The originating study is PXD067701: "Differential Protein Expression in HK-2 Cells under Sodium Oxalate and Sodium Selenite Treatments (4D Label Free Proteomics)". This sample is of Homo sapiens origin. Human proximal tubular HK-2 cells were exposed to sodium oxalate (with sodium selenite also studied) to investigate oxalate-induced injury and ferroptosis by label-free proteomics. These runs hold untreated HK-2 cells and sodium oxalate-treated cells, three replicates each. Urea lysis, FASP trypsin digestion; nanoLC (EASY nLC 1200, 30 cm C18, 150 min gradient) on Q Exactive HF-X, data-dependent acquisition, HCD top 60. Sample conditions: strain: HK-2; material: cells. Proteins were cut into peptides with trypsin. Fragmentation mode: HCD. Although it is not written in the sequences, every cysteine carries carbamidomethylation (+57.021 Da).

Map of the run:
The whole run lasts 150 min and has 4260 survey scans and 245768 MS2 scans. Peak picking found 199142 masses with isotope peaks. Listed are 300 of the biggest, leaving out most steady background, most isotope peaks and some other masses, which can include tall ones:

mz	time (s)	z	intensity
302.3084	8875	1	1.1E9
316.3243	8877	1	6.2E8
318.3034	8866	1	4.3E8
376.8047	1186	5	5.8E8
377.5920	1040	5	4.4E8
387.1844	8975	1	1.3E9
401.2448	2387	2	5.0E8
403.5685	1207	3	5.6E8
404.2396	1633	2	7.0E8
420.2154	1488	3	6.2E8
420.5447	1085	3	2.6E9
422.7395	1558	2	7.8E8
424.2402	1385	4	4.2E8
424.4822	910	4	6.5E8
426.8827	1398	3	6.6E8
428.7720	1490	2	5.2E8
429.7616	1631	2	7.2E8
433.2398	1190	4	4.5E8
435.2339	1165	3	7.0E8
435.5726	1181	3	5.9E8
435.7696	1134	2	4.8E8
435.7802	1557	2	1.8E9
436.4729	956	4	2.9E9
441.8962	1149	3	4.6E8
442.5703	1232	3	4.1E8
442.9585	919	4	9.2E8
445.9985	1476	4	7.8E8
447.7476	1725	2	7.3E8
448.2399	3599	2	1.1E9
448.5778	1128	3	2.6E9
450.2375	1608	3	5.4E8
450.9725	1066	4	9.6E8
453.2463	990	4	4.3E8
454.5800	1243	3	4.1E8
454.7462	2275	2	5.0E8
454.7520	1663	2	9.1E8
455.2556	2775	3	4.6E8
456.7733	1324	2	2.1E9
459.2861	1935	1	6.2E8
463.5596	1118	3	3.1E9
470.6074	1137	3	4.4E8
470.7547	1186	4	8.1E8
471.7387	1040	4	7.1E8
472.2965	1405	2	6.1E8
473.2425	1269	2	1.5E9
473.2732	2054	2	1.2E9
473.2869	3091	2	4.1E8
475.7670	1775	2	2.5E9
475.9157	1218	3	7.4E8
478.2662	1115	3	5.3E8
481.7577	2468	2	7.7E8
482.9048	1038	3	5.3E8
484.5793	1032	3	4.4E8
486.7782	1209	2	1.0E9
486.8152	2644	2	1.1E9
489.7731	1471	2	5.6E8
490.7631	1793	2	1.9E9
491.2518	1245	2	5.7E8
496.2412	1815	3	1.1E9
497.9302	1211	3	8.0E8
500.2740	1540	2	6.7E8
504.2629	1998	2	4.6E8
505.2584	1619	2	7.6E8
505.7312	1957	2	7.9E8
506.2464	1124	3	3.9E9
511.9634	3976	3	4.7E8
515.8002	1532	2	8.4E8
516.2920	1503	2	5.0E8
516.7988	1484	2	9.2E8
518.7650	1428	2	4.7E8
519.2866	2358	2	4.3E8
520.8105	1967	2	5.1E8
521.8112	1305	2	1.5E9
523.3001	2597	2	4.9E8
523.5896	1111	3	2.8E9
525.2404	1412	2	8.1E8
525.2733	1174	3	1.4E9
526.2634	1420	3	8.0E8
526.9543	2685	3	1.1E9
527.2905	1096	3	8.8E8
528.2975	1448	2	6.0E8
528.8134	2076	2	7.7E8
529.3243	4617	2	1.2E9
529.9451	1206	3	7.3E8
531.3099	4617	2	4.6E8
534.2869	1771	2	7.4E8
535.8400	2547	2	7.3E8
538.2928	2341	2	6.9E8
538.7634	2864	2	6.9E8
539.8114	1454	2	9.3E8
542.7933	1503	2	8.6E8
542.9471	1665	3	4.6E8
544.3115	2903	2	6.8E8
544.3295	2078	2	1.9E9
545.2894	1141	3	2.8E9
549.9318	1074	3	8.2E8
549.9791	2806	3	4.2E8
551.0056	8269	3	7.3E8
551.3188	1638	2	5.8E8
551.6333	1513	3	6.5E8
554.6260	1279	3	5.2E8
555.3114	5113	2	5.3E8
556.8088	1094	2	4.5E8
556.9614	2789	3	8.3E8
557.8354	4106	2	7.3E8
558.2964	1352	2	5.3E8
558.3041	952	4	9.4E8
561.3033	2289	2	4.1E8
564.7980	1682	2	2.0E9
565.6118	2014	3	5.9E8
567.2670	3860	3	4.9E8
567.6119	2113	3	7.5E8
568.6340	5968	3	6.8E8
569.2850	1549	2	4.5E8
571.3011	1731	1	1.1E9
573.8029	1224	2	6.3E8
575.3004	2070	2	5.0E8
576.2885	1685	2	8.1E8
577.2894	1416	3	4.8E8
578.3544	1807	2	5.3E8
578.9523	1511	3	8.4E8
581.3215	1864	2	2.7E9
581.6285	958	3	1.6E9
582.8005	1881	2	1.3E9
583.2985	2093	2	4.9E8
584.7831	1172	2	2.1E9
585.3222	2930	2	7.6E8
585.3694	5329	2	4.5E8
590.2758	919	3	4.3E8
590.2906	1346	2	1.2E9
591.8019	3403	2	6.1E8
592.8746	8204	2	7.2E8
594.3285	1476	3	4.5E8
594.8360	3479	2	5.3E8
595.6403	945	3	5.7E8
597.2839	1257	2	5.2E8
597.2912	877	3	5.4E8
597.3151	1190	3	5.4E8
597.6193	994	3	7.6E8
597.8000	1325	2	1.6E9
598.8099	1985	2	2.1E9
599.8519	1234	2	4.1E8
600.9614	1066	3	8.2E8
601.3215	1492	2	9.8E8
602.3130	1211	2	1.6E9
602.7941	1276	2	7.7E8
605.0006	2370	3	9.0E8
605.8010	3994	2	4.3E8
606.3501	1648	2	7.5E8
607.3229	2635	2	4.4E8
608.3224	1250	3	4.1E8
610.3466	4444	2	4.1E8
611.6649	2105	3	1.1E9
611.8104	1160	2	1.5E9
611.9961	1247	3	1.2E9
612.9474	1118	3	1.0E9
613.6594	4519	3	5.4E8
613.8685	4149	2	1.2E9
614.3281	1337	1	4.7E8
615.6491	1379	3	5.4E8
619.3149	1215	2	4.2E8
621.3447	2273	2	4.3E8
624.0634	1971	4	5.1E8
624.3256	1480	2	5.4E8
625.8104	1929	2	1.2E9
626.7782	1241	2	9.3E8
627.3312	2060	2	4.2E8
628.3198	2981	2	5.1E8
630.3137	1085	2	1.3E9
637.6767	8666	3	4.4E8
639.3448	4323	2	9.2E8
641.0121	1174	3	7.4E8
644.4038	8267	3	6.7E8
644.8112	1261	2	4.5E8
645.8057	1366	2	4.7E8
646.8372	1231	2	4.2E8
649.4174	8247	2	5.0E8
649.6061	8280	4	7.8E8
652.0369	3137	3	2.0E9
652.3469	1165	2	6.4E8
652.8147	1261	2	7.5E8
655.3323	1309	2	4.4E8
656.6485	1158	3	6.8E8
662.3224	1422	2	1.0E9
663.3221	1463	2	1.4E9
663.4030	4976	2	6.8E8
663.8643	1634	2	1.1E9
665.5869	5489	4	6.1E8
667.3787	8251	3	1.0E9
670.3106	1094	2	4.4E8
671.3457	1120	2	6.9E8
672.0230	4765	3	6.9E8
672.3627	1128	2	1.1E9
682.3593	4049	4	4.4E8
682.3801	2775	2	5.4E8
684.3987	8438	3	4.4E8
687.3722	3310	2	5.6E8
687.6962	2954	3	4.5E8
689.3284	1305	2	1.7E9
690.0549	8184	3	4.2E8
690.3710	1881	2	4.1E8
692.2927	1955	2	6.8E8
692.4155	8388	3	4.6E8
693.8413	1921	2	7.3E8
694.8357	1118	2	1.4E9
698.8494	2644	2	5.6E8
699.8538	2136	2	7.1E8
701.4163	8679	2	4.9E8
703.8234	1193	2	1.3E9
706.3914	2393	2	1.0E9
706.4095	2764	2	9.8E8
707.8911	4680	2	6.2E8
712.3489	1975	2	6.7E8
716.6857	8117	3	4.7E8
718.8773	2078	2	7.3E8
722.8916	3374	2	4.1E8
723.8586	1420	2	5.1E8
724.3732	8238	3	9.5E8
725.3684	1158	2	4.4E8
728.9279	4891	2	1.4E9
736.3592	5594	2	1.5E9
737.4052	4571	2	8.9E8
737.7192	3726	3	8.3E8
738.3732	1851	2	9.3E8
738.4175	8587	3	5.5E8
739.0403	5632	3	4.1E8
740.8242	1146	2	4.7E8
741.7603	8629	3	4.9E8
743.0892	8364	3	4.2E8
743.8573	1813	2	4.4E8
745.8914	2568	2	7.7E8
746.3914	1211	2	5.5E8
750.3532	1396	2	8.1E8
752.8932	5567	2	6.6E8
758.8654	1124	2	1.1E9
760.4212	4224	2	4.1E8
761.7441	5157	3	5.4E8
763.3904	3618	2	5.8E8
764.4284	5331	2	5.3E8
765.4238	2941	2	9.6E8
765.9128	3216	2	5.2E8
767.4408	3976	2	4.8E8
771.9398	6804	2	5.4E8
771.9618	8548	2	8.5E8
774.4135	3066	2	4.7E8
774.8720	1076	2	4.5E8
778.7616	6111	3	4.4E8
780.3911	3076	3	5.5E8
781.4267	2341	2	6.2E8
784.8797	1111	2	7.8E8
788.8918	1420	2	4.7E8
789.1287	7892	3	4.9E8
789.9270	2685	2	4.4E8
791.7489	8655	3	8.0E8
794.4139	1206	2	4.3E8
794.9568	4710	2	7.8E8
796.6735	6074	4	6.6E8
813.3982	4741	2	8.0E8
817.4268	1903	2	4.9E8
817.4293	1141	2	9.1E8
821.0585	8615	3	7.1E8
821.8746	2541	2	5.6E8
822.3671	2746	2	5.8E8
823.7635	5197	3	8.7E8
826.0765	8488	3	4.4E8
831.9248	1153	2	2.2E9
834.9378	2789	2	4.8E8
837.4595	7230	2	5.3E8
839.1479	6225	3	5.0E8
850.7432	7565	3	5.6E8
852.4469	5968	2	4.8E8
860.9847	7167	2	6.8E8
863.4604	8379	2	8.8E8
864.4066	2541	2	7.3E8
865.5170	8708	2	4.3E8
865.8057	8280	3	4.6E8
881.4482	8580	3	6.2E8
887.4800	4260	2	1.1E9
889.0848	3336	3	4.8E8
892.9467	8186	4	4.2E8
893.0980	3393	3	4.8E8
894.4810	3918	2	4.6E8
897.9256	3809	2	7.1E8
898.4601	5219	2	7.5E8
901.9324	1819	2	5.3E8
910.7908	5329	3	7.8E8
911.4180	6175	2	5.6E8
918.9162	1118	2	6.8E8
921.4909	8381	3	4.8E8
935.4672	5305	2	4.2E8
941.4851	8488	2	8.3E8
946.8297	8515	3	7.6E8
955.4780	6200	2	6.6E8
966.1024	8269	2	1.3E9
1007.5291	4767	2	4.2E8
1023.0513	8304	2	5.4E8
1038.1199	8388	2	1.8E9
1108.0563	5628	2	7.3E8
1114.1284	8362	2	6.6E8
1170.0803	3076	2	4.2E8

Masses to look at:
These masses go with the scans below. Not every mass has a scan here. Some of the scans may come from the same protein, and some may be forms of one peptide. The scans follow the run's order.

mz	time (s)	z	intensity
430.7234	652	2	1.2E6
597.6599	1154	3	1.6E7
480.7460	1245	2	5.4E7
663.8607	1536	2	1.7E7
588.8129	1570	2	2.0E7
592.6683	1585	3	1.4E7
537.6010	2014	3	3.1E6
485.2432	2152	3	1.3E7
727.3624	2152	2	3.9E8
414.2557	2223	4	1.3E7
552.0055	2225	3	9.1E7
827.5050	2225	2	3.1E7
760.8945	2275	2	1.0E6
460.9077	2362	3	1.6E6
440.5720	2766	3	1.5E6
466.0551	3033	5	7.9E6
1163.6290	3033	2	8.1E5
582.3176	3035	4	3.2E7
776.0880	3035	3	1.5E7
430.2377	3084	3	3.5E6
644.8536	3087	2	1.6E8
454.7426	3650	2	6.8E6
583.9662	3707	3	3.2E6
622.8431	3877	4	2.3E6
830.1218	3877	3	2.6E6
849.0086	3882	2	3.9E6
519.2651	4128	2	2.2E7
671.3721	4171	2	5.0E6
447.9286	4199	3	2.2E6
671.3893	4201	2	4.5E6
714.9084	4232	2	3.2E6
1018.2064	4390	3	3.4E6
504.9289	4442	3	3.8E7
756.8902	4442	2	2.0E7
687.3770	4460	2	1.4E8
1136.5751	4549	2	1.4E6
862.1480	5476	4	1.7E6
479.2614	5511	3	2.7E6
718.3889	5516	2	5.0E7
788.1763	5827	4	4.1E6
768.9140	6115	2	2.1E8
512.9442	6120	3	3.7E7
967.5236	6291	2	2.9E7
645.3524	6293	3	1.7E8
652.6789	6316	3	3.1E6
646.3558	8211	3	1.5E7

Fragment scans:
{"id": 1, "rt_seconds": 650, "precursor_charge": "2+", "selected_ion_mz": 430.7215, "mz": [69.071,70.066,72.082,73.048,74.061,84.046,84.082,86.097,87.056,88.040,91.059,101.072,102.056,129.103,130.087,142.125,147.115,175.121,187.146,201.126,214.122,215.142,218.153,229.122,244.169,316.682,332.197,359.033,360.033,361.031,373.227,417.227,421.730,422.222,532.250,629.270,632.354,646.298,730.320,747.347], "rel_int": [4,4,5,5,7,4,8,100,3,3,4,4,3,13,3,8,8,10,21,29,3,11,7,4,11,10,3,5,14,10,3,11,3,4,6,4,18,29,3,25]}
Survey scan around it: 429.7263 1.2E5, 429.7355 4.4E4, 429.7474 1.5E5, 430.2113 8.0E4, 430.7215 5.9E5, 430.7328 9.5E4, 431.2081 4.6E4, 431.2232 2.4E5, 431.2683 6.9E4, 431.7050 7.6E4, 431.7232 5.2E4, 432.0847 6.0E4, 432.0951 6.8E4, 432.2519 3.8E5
Peptide: ITNDQNR (0.99)
Assigned peaks:
immonium L/I	86.097
y5	646.298
y6	747.347
a2	187.146
y3	417.227
b2	215.142
y1	175.121
immonium T	74.061
y4	532.250
immonium Q-NH3	84.046
y5-NH3	629.270
immonium Q	101.072
immonium D	88.040
y6-NH3	730.320
immonium N	87.056

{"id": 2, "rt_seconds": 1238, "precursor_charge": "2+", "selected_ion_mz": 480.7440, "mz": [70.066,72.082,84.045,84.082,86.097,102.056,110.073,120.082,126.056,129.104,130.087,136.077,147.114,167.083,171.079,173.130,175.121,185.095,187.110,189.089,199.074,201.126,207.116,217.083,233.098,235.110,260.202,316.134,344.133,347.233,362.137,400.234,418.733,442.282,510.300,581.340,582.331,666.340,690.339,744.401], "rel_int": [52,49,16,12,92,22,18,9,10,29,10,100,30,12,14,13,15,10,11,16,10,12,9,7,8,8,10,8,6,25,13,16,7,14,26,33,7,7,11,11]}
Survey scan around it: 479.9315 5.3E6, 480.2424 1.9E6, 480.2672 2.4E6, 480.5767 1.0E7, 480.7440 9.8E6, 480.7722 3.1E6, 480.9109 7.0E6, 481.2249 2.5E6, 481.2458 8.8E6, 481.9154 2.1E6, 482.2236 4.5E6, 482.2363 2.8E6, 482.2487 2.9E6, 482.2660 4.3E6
Peptide: ESYAYSLK (0.99)
Assigned peaks:
immonium Y	136.077
immonium L/I	86.097
y5	581.340
y1	147.114
y1-H2O	129.104
y4	510.300
y3	347.233
a1	102.056
immonium E-H2O	84.045
a2	189.089
int SL-CO	173.130
b3-H2O	362.137
immonium K-NH3	84.082
int SL	201.126
y6	744.401
b2-H2O	199.074
y2	260.202
y1-NH3	130.087
int YA-CO	207.116
int YA	235.110
b2	217.083

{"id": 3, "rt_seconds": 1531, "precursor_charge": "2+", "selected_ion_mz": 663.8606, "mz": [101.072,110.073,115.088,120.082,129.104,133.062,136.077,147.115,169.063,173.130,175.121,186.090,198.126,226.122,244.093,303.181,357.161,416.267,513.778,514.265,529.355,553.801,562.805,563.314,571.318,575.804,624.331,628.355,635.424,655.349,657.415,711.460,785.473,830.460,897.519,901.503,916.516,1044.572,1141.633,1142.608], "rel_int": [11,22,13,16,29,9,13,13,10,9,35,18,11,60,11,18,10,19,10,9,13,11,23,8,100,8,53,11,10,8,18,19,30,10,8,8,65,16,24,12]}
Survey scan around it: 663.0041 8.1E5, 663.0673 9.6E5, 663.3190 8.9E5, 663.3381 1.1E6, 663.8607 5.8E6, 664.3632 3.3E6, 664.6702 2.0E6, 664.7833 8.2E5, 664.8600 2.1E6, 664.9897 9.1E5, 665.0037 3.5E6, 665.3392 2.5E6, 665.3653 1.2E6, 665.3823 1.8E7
Peptide: ANPQMQQLIQR (0.99)
Assigned peaks:
y9(2+)	571.318
y7	916.516
int PQ	226.122
y1	175.121
y6	785.473
y9	1141.633
y9-NH3(2+)	562.805
y3	416.267
y2	303.181
y5	657.415
b2	186.090
y8	1044.572
y4	529.355
int PQ-CO	198.126
immonium Q	101.072
int PQM	357.161
b2-NH3	169.063
prec-NH3(2+)	655.349

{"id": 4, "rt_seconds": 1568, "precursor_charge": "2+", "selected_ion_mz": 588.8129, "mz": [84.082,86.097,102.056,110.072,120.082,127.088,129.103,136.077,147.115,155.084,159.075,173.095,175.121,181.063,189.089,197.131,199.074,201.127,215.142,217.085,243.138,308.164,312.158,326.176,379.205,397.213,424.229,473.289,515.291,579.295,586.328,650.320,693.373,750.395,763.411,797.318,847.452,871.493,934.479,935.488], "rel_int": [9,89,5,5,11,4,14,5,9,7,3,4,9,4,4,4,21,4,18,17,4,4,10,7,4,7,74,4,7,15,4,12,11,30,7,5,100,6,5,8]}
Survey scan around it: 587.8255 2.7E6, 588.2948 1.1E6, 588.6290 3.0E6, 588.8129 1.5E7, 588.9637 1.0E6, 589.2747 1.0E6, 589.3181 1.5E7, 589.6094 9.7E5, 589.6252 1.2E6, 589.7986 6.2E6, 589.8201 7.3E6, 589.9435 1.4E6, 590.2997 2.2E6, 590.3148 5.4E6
Peptide: ESIPGGYNALR (0.99)
Assigned peaks:
y8	847.452
immonium L/I	86.097
y8(2+)	424.229
y7	750.395
b2-H2O	199.074
b2	217.085
y6	693.373
b3-H2O	312.158
y1	175.121
int PG	155.084
immonium Y	136.077
a1	102.056
a2	189.089
int PG-CO	127.088
int SI	201.127
y4	473.289

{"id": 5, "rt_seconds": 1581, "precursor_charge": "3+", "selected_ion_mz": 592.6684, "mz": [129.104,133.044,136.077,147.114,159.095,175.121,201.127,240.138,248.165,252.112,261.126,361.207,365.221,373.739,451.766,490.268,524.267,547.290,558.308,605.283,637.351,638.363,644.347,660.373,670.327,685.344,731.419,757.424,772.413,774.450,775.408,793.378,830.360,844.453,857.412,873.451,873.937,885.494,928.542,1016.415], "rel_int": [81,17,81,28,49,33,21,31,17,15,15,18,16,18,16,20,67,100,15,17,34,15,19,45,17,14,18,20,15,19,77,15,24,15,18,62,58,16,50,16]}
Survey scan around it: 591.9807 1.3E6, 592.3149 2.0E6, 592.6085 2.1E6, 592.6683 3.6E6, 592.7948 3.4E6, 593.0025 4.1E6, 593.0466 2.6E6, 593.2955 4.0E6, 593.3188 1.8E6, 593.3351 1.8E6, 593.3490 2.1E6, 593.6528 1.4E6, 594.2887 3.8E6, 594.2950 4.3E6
Peptide: K[Carbamyl]TKPYIQVDIGGGQTK (0.45) / KTK[Carbamyl]PYIQVDIGGGQTK (0.30) / [Carbamyl]-KTKPYIQVDIGGGQTK (0.10) / none of these (0.15)
Positional isomers that this scan does not fully resolve.
Assigned peaks (best match):
y6	547.290
y1-H2O	129.104
immonium Y	136.077
y8	775.408
y7	660.373
y1	147.114
b3(2+)	201.127
b6-NH3	757.424
y5	490.268
b5-NH3	644.347
b6	774.450
y2	248.165
b7(2+)	451.766
b7-NH3	885.494
y11(2+)	558.308

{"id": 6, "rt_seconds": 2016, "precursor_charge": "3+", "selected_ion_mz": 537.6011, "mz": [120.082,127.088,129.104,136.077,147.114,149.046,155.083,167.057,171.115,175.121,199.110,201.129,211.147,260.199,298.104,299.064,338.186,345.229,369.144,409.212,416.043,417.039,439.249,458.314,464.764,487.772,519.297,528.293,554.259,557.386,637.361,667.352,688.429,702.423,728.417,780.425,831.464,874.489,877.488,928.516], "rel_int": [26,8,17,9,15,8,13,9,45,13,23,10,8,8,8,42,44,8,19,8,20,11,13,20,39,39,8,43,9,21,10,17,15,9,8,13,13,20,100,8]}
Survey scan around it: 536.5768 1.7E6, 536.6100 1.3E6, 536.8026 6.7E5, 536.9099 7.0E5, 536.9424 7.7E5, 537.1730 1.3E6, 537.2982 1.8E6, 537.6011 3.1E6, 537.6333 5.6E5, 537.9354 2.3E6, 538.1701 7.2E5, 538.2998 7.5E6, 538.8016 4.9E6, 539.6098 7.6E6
Peptide: GSMGPMGPSPDLSHIK (0.60) / none of these (0.40)
Assigned peaks:
y1-H2O	129.104
y1	147.114
y2	260.199

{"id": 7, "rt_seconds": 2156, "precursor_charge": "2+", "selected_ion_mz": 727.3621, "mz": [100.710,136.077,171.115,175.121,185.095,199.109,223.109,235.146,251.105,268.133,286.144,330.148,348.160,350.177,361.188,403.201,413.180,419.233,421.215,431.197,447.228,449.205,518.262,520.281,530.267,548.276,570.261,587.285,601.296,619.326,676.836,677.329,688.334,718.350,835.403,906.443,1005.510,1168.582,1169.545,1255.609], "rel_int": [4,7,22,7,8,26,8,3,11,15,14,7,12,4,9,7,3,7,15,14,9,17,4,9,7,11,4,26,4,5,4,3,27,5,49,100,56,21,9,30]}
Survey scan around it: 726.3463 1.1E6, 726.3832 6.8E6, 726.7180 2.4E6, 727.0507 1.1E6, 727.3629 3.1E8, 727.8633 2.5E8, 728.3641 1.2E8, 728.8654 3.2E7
Peptide: TPSYVAFTPEGER (0.99)
Assigned peaks:
y8	906.443
y9	1005.510
y7	835.403
y11	1255.609
y6	688.334
b2	199.109
y5	587.285
a2	171.115
y10	1168.582
b4	449.205
a4	421.215
b3-H2O	268.133
b3	286.144
b4-H2O	431.197
int PSY	348.160
int SY	251.105
b5	548.276
y3	361.188
int PSYV	447.228
a5	520.281
int SY-CO	223.109
int PS	185.095
b5-H2O	530.267
y1	175.121
int PSY-H2O	330.148
int VAFT	419.233
immonium Y	136.077
prec-H2O(2+)	718.350
y5-NH3	570.261
int SYV	350.177
y12(2+)	676.836

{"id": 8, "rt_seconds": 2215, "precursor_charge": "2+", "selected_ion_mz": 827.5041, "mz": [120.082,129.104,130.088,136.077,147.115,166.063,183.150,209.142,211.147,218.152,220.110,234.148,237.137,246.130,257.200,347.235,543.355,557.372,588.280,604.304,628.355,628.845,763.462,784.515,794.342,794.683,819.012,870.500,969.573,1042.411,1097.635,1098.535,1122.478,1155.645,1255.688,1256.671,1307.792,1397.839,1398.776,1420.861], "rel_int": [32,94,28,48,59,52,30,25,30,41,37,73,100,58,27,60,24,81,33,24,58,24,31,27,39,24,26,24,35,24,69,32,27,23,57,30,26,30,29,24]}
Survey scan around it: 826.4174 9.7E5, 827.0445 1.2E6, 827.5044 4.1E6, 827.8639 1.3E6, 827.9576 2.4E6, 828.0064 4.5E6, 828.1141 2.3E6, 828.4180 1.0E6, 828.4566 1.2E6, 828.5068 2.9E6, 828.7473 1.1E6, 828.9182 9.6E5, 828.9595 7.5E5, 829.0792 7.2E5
Peptide: KKELEEIVQPIISK (0.99)
Assigned peaks:
y1-H2O	129.104
y5	557.372
y2	234.148
b9	1097.635
y3	347.235
y1	147.115
b8	969.573
y13(2+)	763.462
y1-NH3	130.088
b2	257.200
b7	870.500
b12	1420.861

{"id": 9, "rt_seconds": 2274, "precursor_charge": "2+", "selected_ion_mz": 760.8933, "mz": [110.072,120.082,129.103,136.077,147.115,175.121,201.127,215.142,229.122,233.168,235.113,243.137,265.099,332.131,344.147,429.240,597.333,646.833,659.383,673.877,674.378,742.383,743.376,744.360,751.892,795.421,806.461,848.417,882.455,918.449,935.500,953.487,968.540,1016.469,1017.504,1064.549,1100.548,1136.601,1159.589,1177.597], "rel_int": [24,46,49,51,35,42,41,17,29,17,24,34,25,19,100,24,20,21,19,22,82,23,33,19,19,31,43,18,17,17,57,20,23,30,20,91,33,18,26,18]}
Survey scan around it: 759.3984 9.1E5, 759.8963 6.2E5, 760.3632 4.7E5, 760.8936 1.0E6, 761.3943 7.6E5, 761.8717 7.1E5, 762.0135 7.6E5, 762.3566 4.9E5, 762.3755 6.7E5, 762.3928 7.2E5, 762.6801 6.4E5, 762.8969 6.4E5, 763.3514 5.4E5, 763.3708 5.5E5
Peptide: LDDIEEFENIRK (0.99)
Assigned peaks:
b3	344.147
y8	1064.549
y7	935.500
y1-H2O	129.103
immonium F	120.082
y6	806.461
a2	201.127
y1	147.115
int IE	243.137
b2	229.122
y10(2+)	646.833
prec-H2O(2+)	751.892
y5	659.383
int IE-CO	215.142

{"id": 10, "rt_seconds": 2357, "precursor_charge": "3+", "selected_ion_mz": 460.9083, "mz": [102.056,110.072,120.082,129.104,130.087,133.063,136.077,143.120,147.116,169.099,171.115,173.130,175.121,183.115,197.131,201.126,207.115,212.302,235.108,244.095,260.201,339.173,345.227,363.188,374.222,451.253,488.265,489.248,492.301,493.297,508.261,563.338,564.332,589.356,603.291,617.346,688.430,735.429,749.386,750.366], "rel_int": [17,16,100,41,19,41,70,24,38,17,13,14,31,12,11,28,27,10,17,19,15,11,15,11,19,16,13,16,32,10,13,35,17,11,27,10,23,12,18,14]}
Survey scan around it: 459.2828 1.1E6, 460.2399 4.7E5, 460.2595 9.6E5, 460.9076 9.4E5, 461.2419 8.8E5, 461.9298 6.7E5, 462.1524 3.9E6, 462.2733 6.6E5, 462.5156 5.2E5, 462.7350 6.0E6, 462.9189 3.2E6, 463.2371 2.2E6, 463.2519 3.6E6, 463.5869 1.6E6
Peptide: VTVPAYFNDAQR (0.99)
Assigned peaks:
immonium F	120.082
immonium Y	136.077
y1	175.121
b2	201.126
y5	603.291
y3	374.222
y4	489.248
y6	750.366
a2	173.130
b2-H2O	183.115

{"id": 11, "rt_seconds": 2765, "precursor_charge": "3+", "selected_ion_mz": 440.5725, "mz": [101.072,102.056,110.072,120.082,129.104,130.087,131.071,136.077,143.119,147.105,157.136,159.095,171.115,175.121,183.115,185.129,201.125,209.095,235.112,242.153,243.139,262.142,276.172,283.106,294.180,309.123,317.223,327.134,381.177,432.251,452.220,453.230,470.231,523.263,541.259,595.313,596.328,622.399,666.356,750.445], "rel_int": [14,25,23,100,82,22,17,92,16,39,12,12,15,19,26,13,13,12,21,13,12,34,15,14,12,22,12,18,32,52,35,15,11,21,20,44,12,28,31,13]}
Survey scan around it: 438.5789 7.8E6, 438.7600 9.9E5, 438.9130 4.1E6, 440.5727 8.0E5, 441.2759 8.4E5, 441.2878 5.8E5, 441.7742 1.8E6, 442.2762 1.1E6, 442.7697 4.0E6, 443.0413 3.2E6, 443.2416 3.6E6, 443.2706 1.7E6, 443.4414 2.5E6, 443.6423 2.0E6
Peptide: EPTAAALAYGLDK (0.50) / EPTAAAIAYGLDK (0.50)
The sequence fits with Ile and with Leu.
Assigned peaks (best match):
immonium Y	136.077
y1-H2O	129.104
y4	432.251
y5	595.313
b5-H2O	452.220
y2	262.142
b4-H2O	381.177
y6	666.356
a1	102.056
y1-NH3	130.087
b6-H2O	523.263
b6	541.259
b2-H2O	209.095
b5	470.231

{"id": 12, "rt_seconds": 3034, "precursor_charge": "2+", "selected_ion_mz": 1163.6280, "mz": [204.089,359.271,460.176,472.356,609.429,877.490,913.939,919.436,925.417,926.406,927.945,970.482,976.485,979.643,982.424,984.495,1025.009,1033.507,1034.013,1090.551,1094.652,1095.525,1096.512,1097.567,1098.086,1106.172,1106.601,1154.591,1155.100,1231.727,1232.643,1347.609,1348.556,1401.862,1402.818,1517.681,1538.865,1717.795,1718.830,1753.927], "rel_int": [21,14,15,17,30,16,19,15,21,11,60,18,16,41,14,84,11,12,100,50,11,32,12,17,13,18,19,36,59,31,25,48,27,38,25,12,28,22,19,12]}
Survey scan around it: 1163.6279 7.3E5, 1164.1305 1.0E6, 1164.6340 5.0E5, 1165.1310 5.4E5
Peptide: DQDTLSQHGIHDGLTVHLVIK (0.99)
Assigned peaks:
b19(2+)	1034.013
b18(2+)	984.495
b17(2+)	927.945
prec-NH3(2+)	1155.100
b20(2+)	1090.551
b12	1347.609
y9	979.643
prec-H2O(2+)	1154.591
b10	1095.525
y11	1231.727
y14	1538.865
b16	1717.795
b8	925.417
y4	472.356
y20-NH3(2+)	1097.567
y16(2+)	877.490
b17-NH3(2+)	919.436
b4	460.176
b9	982.424
y3	359.271
b14	1517.681
y10	1094.652
b19-H2O(2+)	1025.009

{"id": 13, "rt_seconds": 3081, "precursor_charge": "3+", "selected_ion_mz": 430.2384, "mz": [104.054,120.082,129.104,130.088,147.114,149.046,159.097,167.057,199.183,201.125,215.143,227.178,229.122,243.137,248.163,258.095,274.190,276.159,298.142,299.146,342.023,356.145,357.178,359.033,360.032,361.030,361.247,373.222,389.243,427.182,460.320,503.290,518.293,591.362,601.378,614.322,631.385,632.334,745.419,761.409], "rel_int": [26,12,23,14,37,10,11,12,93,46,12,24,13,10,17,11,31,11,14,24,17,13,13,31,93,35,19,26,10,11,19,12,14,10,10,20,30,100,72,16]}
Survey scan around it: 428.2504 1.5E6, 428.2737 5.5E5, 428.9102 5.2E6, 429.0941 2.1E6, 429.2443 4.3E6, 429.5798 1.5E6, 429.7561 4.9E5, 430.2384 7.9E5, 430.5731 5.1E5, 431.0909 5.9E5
Peptide: APEEISAMVLTK (0.99)
Assigned peaks:
y1	147.114
immonium M	104.054
y1-H2O	129.104
y4	460.320
y3	361.247
y2	248.163
b3	298.142
y1-NH3	130.088
b4	427.182
y5	591.362

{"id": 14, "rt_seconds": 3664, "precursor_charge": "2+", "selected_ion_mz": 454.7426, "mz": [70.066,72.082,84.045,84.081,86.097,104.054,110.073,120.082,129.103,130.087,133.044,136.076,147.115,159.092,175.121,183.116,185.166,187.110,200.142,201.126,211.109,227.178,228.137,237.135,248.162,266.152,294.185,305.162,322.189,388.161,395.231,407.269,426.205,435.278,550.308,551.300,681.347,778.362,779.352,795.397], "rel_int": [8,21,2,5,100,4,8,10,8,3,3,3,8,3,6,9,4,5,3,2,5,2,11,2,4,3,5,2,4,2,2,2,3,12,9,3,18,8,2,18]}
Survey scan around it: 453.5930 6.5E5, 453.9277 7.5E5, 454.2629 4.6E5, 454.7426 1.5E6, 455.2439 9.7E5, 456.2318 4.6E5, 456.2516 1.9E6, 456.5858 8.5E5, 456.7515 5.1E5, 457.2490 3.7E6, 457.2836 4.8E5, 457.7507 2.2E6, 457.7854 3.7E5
Peptide: LNMDLFR (0.99)
Assigned peaks:
immonium L/I	86.097
y6	795.397
y5	681.347
y3	435.278
b2	228.137
immonium F	120.082
y4	550.308
y6-NH3	778.362
y1	175.121
b2-NH3	211.109
immonium M	104.054
y2	322.189
a2	200.142
y2-NH3	305.162

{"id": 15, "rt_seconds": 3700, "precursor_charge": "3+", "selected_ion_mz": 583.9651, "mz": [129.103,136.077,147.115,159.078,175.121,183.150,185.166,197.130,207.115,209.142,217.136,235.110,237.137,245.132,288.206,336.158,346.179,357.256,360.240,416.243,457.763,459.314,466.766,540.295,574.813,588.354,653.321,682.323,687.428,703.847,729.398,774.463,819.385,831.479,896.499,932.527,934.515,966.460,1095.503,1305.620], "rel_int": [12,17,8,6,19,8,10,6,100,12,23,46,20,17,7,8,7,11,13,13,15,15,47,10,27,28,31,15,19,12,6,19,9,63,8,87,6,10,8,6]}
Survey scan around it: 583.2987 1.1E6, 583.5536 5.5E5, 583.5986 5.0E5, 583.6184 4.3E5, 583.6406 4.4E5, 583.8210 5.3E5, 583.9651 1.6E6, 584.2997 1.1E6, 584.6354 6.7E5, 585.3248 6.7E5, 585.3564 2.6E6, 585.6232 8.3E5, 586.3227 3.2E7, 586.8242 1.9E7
Peptide: VPFTPIEFHYENTR (0.99)
Assigned peaks:
y10(2+)	653.321
y1	175.121
immonium Y	136.077
y5	682.323
y11(2+)	703.847
y7	966.460
y6	819.385
y8	1095.503
b2	197.130

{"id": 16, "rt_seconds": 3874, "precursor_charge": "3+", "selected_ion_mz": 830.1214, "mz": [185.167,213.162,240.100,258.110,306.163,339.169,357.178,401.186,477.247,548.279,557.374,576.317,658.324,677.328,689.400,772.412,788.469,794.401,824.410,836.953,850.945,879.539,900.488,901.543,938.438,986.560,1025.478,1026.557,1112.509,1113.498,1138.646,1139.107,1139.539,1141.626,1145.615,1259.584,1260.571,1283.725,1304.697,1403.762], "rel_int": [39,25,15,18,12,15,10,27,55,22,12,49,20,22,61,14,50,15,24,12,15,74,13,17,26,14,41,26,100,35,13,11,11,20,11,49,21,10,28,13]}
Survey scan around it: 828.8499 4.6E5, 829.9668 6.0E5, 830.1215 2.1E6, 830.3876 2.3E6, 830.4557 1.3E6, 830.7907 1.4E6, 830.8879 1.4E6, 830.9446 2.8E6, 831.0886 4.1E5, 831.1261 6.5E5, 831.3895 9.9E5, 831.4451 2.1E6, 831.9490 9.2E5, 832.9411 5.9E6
Peptide: VLEDSDLKKSDIDEIVLVGGSTR (0.90)
Assigned peaks:
y7	689.400
y5	477.247
y8	788.469
y6	576.317
a2	185.167
b19-NH3(2+)	1026.557
b2	213.162
y9	901.543
b15(2+)	850.945
b14(2+)	794.401
y11	1145.615

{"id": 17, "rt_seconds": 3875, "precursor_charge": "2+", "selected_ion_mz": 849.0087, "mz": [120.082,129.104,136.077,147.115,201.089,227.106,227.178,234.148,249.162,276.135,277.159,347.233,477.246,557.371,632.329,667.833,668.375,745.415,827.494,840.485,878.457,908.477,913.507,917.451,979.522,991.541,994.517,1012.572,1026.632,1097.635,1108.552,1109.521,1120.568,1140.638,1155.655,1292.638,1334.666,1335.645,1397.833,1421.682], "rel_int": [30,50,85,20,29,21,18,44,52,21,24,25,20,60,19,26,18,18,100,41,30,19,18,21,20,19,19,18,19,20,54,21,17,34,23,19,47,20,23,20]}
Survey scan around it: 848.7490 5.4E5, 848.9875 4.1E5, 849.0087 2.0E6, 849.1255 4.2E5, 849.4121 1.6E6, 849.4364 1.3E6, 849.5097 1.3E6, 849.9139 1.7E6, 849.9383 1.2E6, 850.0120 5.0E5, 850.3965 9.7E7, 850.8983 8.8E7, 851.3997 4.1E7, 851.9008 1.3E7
Compared with scan 8, the neutral mass is about 43.01 Da heavier. The peaks in common include that scan's y1, y2, y3 and y5. Shifted by that mass: that scan's b7 to 913.507, b8 to 1012.572, b9 to 1140.638.
Peptide: KK[Carbamyl]ELEEIVQPIISK (0.75) / K[Carbamyl]KELEEIVQPIISK (0.10) / none of these (0.15)
Positional isomers that this scan does not fully resolve.
Assigned peaks (best match):
y5	557.371
y1-H2O	129.104
y2	234.148
prec-NH3(2+)	840.485
b9	1140.638
y3	347.233
y1	147.115
y9	1026.632
b7	913.507
b8	1012.572

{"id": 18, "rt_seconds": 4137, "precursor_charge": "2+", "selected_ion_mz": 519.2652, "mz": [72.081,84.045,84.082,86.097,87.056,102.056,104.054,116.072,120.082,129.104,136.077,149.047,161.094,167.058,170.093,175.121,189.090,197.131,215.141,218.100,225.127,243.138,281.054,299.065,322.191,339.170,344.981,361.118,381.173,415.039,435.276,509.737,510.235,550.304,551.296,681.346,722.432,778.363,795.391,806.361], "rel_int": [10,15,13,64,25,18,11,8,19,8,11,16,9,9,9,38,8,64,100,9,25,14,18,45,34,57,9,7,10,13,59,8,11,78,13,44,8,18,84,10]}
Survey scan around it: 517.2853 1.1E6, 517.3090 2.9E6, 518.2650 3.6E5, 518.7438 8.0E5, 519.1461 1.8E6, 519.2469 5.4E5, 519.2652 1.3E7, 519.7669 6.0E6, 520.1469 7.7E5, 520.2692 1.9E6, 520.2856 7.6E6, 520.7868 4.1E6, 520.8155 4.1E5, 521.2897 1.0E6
Compared with scan 14, the neutral mass is about 129.05 Da heavier. The peaks in common include scan 14's y1, y2, y3, y4, y5 and y6.
Peptide: ELNMDLFR (0.99)
Assigned peaks:
a2	215.141
y6	795.391
y4	550.304
immonium L/I	86.097
y3	435.276
b3-H2O	339.170
y5	681.346
y1	175.121
y2	322.191
immonium N	87.056
b2-H2O	225.127
immonium F	120.082
a1	102.056
y6-NH3	778.363
immonium E-H2O	84.045
b2	243.138
immonium M	104.054

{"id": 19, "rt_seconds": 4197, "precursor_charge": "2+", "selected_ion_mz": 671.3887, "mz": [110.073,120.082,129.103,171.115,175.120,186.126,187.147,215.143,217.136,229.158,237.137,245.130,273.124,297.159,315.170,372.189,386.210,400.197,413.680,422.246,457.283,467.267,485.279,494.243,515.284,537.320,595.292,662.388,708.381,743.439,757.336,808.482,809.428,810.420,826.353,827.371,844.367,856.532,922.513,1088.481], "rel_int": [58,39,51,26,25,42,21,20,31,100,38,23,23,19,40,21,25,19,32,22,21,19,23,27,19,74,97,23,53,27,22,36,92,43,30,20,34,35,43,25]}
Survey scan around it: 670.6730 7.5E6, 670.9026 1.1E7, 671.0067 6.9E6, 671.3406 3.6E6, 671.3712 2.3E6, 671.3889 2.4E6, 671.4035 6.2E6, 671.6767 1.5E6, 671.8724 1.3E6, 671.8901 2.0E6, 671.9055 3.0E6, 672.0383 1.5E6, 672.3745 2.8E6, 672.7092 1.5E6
Peptide: HTDQLVLIFAGK (0.45) / none of these (0.55)
Assigned peaks:
b5	595.292
immonium H	110.073
y1-H2O	129.103
immonium F	120.082
y4	422.246

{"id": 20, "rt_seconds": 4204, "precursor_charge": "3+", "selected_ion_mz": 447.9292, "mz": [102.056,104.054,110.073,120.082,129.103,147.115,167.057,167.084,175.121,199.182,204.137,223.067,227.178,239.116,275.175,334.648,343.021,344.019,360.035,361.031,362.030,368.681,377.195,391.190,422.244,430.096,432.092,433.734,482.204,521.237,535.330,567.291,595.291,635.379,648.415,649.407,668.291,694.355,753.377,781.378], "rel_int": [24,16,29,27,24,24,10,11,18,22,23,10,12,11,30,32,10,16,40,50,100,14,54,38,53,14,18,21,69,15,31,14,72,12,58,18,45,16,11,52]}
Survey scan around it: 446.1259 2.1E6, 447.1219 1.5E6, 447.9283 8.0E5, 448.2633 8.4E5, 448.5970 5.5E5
Peptide: HTDQLVLIFAGK (0.99)
Assigned peaks:
b5	595.291
b4	482.204
y6	648.415
y4	422.244
y5	535.330
y3	275.175
immonium H	110.073
immonium F	120.082
y1-H2O	129.103
y1	147.115
y2	204.137
b6	694.355
a5	567.291
b2	239.116

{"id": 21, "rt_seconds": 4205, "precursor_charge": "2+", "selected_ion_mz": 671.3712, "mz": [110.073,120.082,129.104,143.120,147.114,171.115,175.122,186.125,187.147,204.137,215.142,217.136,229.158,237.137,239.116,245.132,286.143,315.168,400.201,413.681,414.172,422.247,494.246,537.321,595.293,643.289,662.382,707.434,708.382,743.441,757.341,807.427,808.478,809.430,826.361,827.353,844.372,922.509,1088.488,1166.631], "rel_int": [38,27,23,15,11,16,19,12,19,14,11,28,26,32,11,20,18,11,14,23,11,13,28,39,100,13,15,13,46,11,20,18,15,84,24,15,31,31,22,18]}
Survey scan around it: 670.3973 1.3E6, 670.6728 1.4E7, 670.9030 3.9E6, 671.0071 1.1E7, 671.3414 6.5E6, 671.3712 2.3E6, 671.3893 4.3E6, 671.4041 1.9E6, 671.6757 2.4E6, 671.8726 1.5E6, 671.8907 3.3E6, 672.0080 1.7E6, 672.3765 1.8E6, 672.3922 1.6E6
Peptide: GTFDLTGIPPAPR (0.55) / none of these (0.45)
Assigned peaks:
y5	537.321
immonium F	120.082
y1	175.122
y11-NH3	1166.631
y8	808.478
y7	707.434

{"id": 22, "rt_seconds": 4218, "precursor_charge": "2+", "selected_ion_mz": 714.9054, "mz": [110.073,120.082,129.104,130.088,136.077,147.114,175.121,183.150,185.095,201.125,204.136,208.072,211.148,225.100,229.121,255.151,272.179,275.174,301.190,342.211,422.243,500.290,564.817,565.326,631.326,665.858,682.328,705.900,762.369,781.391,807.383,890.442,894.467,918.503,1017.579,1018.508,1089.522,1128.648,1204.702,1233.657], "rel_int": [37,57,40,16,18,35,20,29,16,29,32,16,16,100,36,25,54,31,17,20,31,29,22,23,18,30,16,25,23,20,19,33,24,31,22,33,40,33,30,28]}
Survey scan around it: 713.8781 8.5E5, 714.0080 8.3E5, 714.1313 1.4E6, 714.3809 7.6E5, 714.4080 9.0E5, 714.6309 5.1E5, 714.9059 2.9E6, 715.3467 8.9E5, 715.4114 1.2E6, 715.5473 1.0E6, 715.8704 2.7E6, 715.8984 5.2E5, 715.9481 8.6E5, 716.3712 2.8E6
Compared with scan 20, this peptide measures about 87.03 Da heavier. Shared peaks include that scan's y1, y2, y3 and y4. Moved by the same mass: that scan's b5 to 682.328 (b6 here), b6 to 781.391 (b7 here).
Peptide: SHTDQLVLIFAGK (0.99)
Assigned peaks:
b2	225.100
immonium F	120.082
y1-H2O	129.104
immonium H	110.073
y1	147.114
y2	204.136
y3	275.174
y4	422.243
y11	1204.702
prec-H2O(2+)	705.900
b8	894.467
b7	781.391
y1-NH3	130.088
b6	682.328

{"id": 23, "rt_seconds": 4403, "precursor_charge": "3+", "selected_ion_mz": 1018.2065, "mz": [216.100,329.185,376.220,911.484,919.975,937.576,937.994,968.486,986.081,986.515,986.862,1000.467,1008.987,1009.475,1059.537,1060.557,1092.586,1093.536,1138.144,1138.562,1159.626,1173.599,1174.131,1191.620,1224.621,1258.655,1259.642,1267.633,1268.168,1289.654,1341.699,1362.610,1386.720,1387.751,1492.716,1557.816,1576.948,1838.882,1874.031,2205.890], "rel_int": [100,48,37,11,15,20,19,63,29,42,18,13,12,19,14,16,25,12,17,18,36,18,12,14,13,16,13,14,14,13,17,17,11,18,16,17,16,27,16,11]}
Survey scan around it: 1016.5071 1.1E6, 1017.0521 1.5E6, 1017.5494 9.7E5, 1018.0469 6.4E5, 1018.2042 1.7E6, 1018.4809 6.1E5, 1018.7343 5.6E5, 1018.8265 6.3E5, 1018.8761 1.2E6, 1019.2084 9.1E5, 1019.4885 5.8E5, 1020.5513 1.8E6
Peptide: SQIFSTASDNQPTVTIK[Carbamyl]VYEGERPLTK (0.30) / none of these (0.70)
Assigned peaks:
b2	216.100
b3	329.185
y20(2+)	1159.626
y9	1092.586
y16	1874.031
y10	1191.620
b23-NH3(2+)	1289.654
y8-H2O	911.484

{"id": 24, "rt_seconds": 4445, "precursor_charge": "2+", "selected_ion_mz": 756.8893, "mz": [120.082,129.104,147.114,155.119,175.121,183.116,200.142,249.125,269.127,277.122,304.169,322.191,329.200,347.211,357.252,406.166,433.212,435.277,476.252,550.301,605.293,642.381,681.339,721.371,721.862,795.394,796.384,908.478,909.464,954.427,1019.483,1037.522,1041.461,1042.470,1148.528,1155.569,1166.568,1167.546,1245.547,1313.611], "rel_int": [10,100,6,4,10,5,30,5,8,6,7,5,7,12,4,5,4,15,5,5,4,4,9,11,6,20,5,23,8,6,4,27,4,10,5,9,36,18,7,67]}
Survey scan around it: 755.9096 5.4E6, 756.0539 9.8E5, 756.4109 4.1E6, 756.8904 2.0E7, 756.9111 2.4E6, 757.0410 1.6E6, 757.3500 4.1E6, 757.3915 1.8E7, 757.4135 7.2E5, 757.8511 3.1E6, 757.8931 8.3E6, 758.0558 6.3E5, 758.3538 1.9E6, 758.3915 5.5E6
Relative to scan 18, this peptide measures about 475.25 Da heavier. Shared peaks include that scan's y1, y2, y3, y4, y5 and y6.
Peptide: AKFEELNMDLFR (0.99)
Assigned peaks:
y9	1166.568
b2	200.142
y8	1037.522
y7	908.478
y6	795.394
y3	435.277
b3	347.211
y11(2+)	721.371
immonium F	120.082
y1	175.121
y5	681.339
b3-H2O	329.200
int FE	277.122
b2-NH3	183.116
int FE-CO	249.125
y4	550.301
y2	322.191
b4	476.252
int FEE	406.166
b5	605.293

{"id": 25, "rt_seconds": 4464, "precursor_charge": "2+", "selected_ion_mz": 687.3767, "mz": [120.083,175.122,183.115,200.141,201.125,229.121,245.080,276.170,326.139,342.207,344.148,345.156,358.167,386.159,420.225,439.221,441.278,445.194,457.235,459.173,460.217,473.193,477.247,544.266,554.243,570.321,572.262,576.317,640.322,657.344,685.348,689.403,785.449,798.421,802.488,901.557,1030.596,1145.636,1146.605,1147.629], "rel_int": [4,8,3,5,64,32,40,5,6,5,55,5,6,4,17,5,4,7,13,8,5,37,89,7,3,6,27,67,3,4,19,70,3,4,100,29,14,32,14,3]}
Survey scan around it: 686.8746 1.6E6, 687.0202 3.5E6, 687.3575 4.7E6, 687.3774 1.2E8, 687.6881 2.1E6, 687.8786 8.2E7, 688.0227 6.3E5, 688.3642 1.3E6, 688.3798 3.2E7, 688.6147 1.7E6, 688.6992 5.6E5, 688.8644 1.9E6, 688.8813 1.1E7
Peptide: DIDEVILVGGSTR (0.75) / none of these (0.25)
Assigned peaks:
y8	802.488
y5	477.247
y7	689.403
y6	576.317
a2	201.125
b3	344.148
int DE	245.080
b4	473.193
y11	1145.636
b2	229.121
y9	901.557
b5	572.262
b6	685.348
y4	420.225
y10	1030.596
int IDEV	457.235
y1	175.122
a4	445.194
a5	544.266
int IDE	358.167
b3-H2O	326.139
y5-NH3	460.217
int EVI	342.207
y2	276.170

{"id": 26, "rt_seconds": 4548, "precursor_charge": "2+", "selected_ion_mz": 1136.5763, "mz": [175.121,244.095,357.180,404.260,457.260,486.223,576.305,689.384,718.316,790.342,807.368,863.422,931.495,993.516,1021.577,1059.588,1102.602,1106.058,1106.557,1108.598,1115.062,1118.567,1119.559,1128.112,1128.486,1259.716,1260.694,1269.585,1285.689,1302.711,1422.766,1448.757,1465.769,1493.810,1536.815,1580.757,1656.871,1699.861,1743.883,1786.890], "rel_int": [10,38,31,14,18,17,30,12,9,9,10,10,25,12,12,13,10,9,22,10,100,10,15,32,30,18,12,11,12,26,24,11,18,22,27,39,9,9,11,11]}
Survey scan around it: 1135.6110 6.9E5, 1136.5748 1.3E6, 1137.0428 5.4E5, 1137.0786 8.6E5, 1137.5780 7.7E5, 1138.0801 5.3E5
Peptide: NELESYAYSLK[Carbamyl]NQIGDKEK (0.80) / none of these (0.20)
Assigned peaks:
b2	244.095
b3	357.180
y5	576.305
y13	1536.815
y11	1302.711
y8	931.495
y12	1465.769
b4	486.223
y3	404.260
y6	689.384
y11-NH3	1285.689
y15	1786.890
y12-NH3	1448.757
b7	807.368
y9	1102.602
b6-H2O	718.316
y14	1699.861
b7-NH3	790.342

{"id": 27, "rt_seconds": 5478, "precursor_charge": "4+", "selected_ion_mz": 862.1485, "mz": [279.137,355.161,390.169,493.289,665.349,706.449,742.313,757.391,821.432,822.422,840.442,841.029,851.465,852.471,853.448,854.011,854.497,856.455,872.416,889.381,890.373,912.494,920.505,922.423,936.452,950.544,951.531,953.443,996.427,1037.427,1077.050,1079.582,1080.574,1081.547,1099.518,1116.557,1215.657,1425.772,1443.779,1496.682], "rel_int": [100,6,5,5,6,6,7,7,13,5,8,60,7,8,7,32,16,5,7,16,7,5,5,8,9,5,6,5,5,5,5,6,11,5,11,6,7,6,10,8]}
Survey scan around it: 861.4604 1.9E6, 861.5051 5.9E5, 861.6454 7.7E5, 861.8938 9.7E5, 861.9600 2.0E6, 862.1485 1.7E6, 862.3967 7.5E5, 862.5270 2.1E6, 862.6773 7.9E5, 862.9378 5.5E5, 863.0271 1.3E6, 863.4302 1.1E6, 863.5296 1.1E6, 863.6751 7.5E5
Peptide: unidentified

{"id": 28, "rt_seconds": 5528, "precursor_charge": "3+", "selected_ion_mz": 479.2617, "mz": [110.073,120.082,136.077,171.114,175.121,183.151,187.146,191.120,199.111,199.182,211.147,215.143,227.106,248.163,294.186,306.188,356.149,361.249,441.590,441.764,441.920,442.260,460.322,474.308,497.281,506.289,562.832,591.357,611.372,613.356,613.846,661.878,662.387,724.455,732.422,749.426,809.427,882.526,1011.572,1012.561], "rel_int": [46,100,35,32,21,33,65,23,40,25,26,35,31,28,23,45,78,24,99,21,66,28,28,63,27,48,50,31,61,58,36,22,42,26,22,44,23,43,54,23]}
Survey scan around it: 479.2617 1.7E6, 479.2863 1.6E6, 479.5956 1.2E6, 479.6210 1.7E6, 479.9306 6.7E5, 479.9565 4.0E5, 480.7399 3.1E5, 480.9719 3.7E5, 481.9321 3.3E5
Compared with scan 13, the neutral mass is about 147.07 Da heavier. The peaks in common include that scan's y2, y3, y4 and y5.
Peptide: FAPEEISAMVLTK (0.99)
Assigned peaks:
immonium F	120.082
y7	749.426
y6	662.387
y5	591.357
y2	248.163
y4	460.322
y3	361.249
a2	191.120

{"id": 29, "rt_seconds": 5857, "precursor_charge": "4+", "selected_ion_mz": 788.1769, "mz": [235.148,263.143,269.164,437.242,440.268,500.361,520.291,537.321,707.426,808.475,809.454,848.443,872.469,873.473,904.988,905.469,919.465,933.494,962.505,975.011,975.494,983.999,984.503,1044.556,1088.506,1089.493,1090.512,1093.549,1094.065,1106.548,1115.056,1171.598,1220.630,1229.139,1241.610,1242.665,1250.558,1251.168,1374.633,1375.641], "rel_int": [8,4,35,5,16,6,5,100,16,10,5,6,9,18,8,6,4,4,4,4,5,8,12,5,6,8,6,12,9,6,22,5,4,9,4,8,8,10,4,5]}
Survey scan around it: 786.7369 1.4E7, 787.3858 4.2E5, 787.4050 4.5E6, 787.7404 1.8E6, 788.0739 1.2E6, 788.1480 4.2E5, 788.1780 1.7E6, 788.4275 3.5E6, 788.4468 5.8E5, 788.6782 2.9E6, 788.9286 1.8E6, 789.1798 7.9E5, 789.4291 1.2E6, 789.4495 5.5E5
Peptide: VYEGERPLTK[Carbamyl]DNHLLGTFDLTGIPPAPR (0.30) / none of these (0.70)
Assigned peaks:
y5	537.321
y5(2+)	269.164
b19(2+)	1115.056
y4	440.268
y7	707.426
b17(2+) isotope	984.503
y8	808.475
b15(2+)	904.988
a2	235.148
b17(2+)	983.999
b14(2+)	848.443
b19-NH3(2+)	1106.548
b20(2+)	1171.598
b17-NH3(2+)	975.494
y19-NH3(2+)	1044.556
y5-NH3	520.291
b16(2+)	933.494
b17-H2O(2+)	975.011
b2	263.143
b22-H2O(2+)	1241.610

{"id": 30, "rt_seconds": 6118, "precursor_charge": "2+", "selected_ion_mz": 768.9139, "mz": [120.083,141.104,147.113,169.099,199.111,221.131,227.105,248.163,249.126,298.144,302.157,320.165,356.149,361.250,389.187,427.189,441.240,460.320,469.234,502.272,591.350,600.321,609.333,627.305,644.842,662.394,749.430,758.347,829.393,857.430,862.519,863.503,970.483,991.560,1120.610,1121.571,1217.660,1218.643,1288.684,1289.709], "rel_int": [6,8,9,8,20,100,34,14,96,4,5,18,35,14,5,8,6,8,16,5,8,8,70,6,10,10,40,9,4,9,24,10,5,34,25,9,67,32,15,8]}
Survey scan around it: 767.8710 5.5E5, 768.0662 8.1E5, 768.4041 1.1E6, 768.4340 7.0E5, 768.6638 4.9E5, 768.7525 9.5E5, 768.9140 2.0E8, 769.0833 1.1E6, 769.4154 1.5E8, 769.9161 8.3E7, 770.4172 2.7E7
Against scan 28, this peptide measures about 101.05 Da heavier. Recurring here: that scan's y2, y3, y4, y5, y6 and y7.
Peptide: TFAPEEISAMVLTK (0.99)
Assigned peaks:
a2	221.131
b2	249.126
y11(2+)	609.333
y11	1217.660
y7	749.430
int PEE	356.149
y9	991.560
int PE	227.105
y10	1120.610
y8	862.519
int PE-CO	199.111
b3	320.165
int PEEI	469.234
y12	1288.684
y3	361.250
y2	248.163
y6	662.394
y12(2+)	644.842
b8-H2O	857.430
y1	147.113
y5	591.350
int APEE	427.189
y11-H2O(2+)	600.321
int AP-CO	141.104
int AP	169.099
y4	460.320
int PEEISA	627.305
immonium F	120.083
int SAMV	389.187
b3-H2O	302.157
int APE	298.144

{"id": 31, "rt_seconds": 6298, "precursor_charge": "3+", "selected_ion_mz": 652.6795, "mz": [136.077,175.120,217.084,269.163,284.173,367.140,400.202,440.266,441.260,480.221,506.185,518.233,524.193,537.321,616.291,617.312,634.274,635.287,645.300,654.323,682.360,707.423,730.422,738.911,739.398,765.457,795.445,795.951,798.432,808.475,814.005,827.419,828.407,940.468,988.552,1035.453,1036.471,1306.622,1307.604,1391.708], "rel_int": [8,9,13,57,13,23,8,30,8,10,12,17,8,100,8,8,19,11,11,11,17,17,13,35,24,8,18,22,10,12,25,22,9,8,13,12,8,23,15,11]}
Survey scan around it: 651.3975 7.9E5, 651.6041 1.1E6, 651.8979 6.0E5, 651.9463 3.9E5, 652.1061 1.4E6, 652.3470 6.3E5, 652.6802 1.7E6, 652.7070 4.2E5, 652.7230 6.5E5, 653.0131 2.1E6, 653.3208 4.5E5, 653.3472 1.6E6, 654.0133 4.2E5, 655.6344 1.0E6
Peptide: DNHLLGTFDLTGIPPAPR with a sodium ion in place of a proton (+21.982 Da) (unlocalised) (0.90)
Assigned peaks:
y5	537.321
y5(2+)	269.163
y14(2+)	738.911
y4	440.266
b3	367.140
b12	1306.622
y15(2+) isotope	795.951
y15(2+)	795.445
y13(2+)	682.360
b9(2+)	518.233
y7	707.423
b9	1035.453
y8	808.475
b12-NH3(2+)	645.300
b4	480.221
y1	175.120
b11-H2O(2+)	616.291

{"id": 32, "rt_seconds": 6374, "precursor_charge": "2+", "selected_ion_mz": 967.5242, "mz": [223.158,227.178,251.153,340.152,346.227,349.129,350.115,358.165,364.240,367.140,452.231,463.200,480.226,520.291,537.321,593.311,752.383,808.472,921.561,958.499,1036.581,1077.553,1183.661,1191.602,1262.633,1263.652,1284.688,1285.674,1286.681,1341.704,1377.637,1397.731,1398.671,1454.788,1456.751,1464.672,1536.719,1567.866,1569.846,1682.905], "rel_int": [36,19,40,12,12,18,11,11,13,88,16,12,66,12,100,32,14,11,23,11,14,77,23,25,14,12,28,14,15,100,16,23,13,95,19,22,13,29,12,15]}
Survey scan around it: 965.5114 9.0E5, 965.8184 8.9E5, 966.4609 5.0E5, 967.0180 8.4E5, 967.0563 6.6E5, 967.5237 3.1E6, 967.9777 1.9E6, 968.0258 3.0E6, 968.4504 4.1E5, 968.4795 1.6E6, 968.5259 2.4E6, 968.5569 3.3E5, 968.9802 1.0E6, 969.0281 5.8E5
Relative to scan 31, the neutral mass is about 21.98 Da lighter. Recurring here: scan 31's b3, b4, y5 and y8.
Peptide: DNHLLGTFDLTGIPPAPR (0.99)
Assigned peaks:
y13	1341.704
y5	537.321
y14	1454.788
b3	367.140
b4	480.226
int HL	251.153
int HL-CO	223.158
b5	593.311
y15	1567.866
y12	1284.688
b13	1397.731
y9	921.561
y11	1183.661
int LL	227.178
b3-H2O	349.129
a4	452.231
y10	1036.581
int HLL	364.240
y5-NH3	520.291
b4-NH3	463.200
y8	808.472
prec-H2O(2+)	958.499
b3-NH3	350.115
Probable co-eluting peptide: ELDLSDANPEVTMTMLR [z=2] - b3 358.165, y6 752.383, y9 1077.553, y10 1191.602, y11 1262.633

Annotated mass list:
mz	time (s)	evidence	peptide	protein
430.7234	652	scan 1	ITNDQNR	HSPA5
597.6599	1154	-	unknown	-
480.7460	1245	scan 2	ESYAYSLK	HSPA5
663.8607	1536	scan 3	ANPQMQQLIQR	UBQLN1 (or a close relative)
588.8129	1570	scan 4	ESIPGGYNALR	UBQLN1 (or a close relative)
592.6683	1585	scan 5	K[Carbamyl]TKPYIQVDIGGGQTK (site uncertain)	HSPA5
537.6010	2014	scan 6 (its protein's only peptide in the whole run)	GSMGPMGPSPDLSHIK (uncertain)	CCBE1, if the peptide is right (rests on one peptide)
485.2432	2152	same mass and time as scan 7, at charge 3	TPSYVAFTPEGER	HSPA5
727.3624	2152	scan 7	TPSYVAFTPEGER	HSPA5
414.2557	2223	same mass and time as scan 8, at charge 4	KKELEEIVQPIISK	HSPA5
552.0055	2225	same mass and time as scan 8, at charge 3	KKELEEIVQPIISK	HSPA5
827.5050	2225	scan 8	KKELEEIVQPIISK	HSPA5
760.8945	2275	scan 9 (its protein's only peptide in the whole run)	LDDIEEFENIRK	CDC26 (rests on one peptide)
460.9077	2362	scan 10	VTVPAYFNDAQR	HSPA5
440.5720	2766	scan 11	EPTAAALAYGLDK (I or L uncertain)	HSPA5 (or a close relative)
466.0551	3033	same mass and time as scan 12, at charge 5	DQDTLSQHGIHDGLTVHLVIK	UBQLN1
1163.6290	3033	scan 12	DQDTLSQHGIHDGLTVHLVIK	UBQLN1
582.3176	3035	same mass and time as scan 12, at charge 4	DQDTLSQHGIHDGLTVHLVIK	UBQLN1
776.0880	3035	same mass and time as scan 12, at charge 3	DQDTLSQHGIHDGLTVHLVIK	UBQLN1
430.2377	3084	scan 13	APEEISAMVLTK	HSPA5
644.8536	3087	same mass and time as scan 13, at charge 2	APEEISAMVLTK	HSPA5
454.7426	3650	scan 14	LNMDLFR	HSPA5
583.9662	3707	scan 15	VPFTPIEFHYENTR	NXF1
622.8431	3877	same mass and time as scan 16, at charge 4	VLEDSDLKKSDIDEIVLVGGSTR	HSPA5
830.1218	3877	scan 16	VLEDSDLKKSDIDEIVLVGGSTR	HSPA5
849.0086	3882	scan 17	KK[Carbamyl]ELEEIVQPIISK (site uncertain)	HSPA5
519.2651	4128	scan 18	ELNMDLFR	HSPA5
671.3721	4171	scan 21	GTFDLTGIPPAPR (uncertain)	HSPA5, if the peptide is right
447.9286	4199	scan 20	HTDQLVLIFAGK	UBQLN1
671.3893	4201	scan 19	HTDQLVLIFAGK (only a guess)	UBQLN1, if the peptide is right
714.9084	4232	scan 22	SHTDQLVLIFAGK	UBQLN1
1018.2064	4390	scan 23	SQIFSTASDNQPTVTIK[Carbamyl]VYEGERPLTK (only a guess)	HSPA5, if the peptide is right
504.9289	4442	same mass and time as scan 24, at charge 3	AKFEELNMDLFR	HSPA5
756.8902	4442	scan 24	AKFEELNMDLFR	HSPA5
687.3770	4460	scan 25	DIDEVILVGGSTR (uncertain)	-
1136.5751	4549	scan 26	NELESYAYSLK[Carbamyl]NQIGDKEK (uncertain)	HSPA5, if the peptide is right
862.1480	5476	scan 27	unknown	-
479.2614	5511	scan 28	FAPEEISAMVLTK	HSPA5
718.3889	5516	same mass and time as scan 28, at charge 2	FAPEEISAMVLTK	HSPA5
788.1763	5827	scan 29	VYEGERPLTK[Carbamyl]DNHLLGTFDLTGIPPAPR (only a guess)	HSPA5, if the peptide is right
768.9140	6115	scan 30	TFAPEEISAMVLTK	HSPA5
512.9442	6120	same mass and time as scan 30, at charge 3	TFAPEEISAMVLTK	HSPA5
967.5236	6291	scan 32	DNHLLGTFDLTGIPPAPR	HSPA5
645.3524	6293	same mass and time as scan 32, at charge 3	DNHLLGTFDLTGIPPAPR	HSPA5
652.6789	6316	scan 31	DNHLLGTFDLTGIPPAPR and a sodium ion in place of a proton (+21.982 Da), position not fixed by the fragments	HSPA5
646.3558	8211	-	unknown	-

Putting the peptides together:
- Scans 1, 2, 5, 7, 8, 10, 11, 13, 14, 16, 17, 18, 24, 28, 30, 31 and 32: 15 peptides of Endoplasmic reticulum chaperone BiP (HSPA5, P11021). These scans cover residues 62-74, 123-152, 170-181, 201-213, 325-336, 345-367, 475-492, 526-532, 566-573 and 620-633 of its 654 residues. 1 of the peptides could also come from a close relative. Scans 21, 23, 26 and 29 may belong here too.
- Scans 3, 4, 12, 20 and 22: 5 peptides of Ubiquilin-1 (UBQLN1, Q9UMX0). These scans cover residues 71-83, 87-107, 211-221 and 263-273 of its 589 residues. 2 of the peptides could also come from a close relative. Scan 19 may belong here too.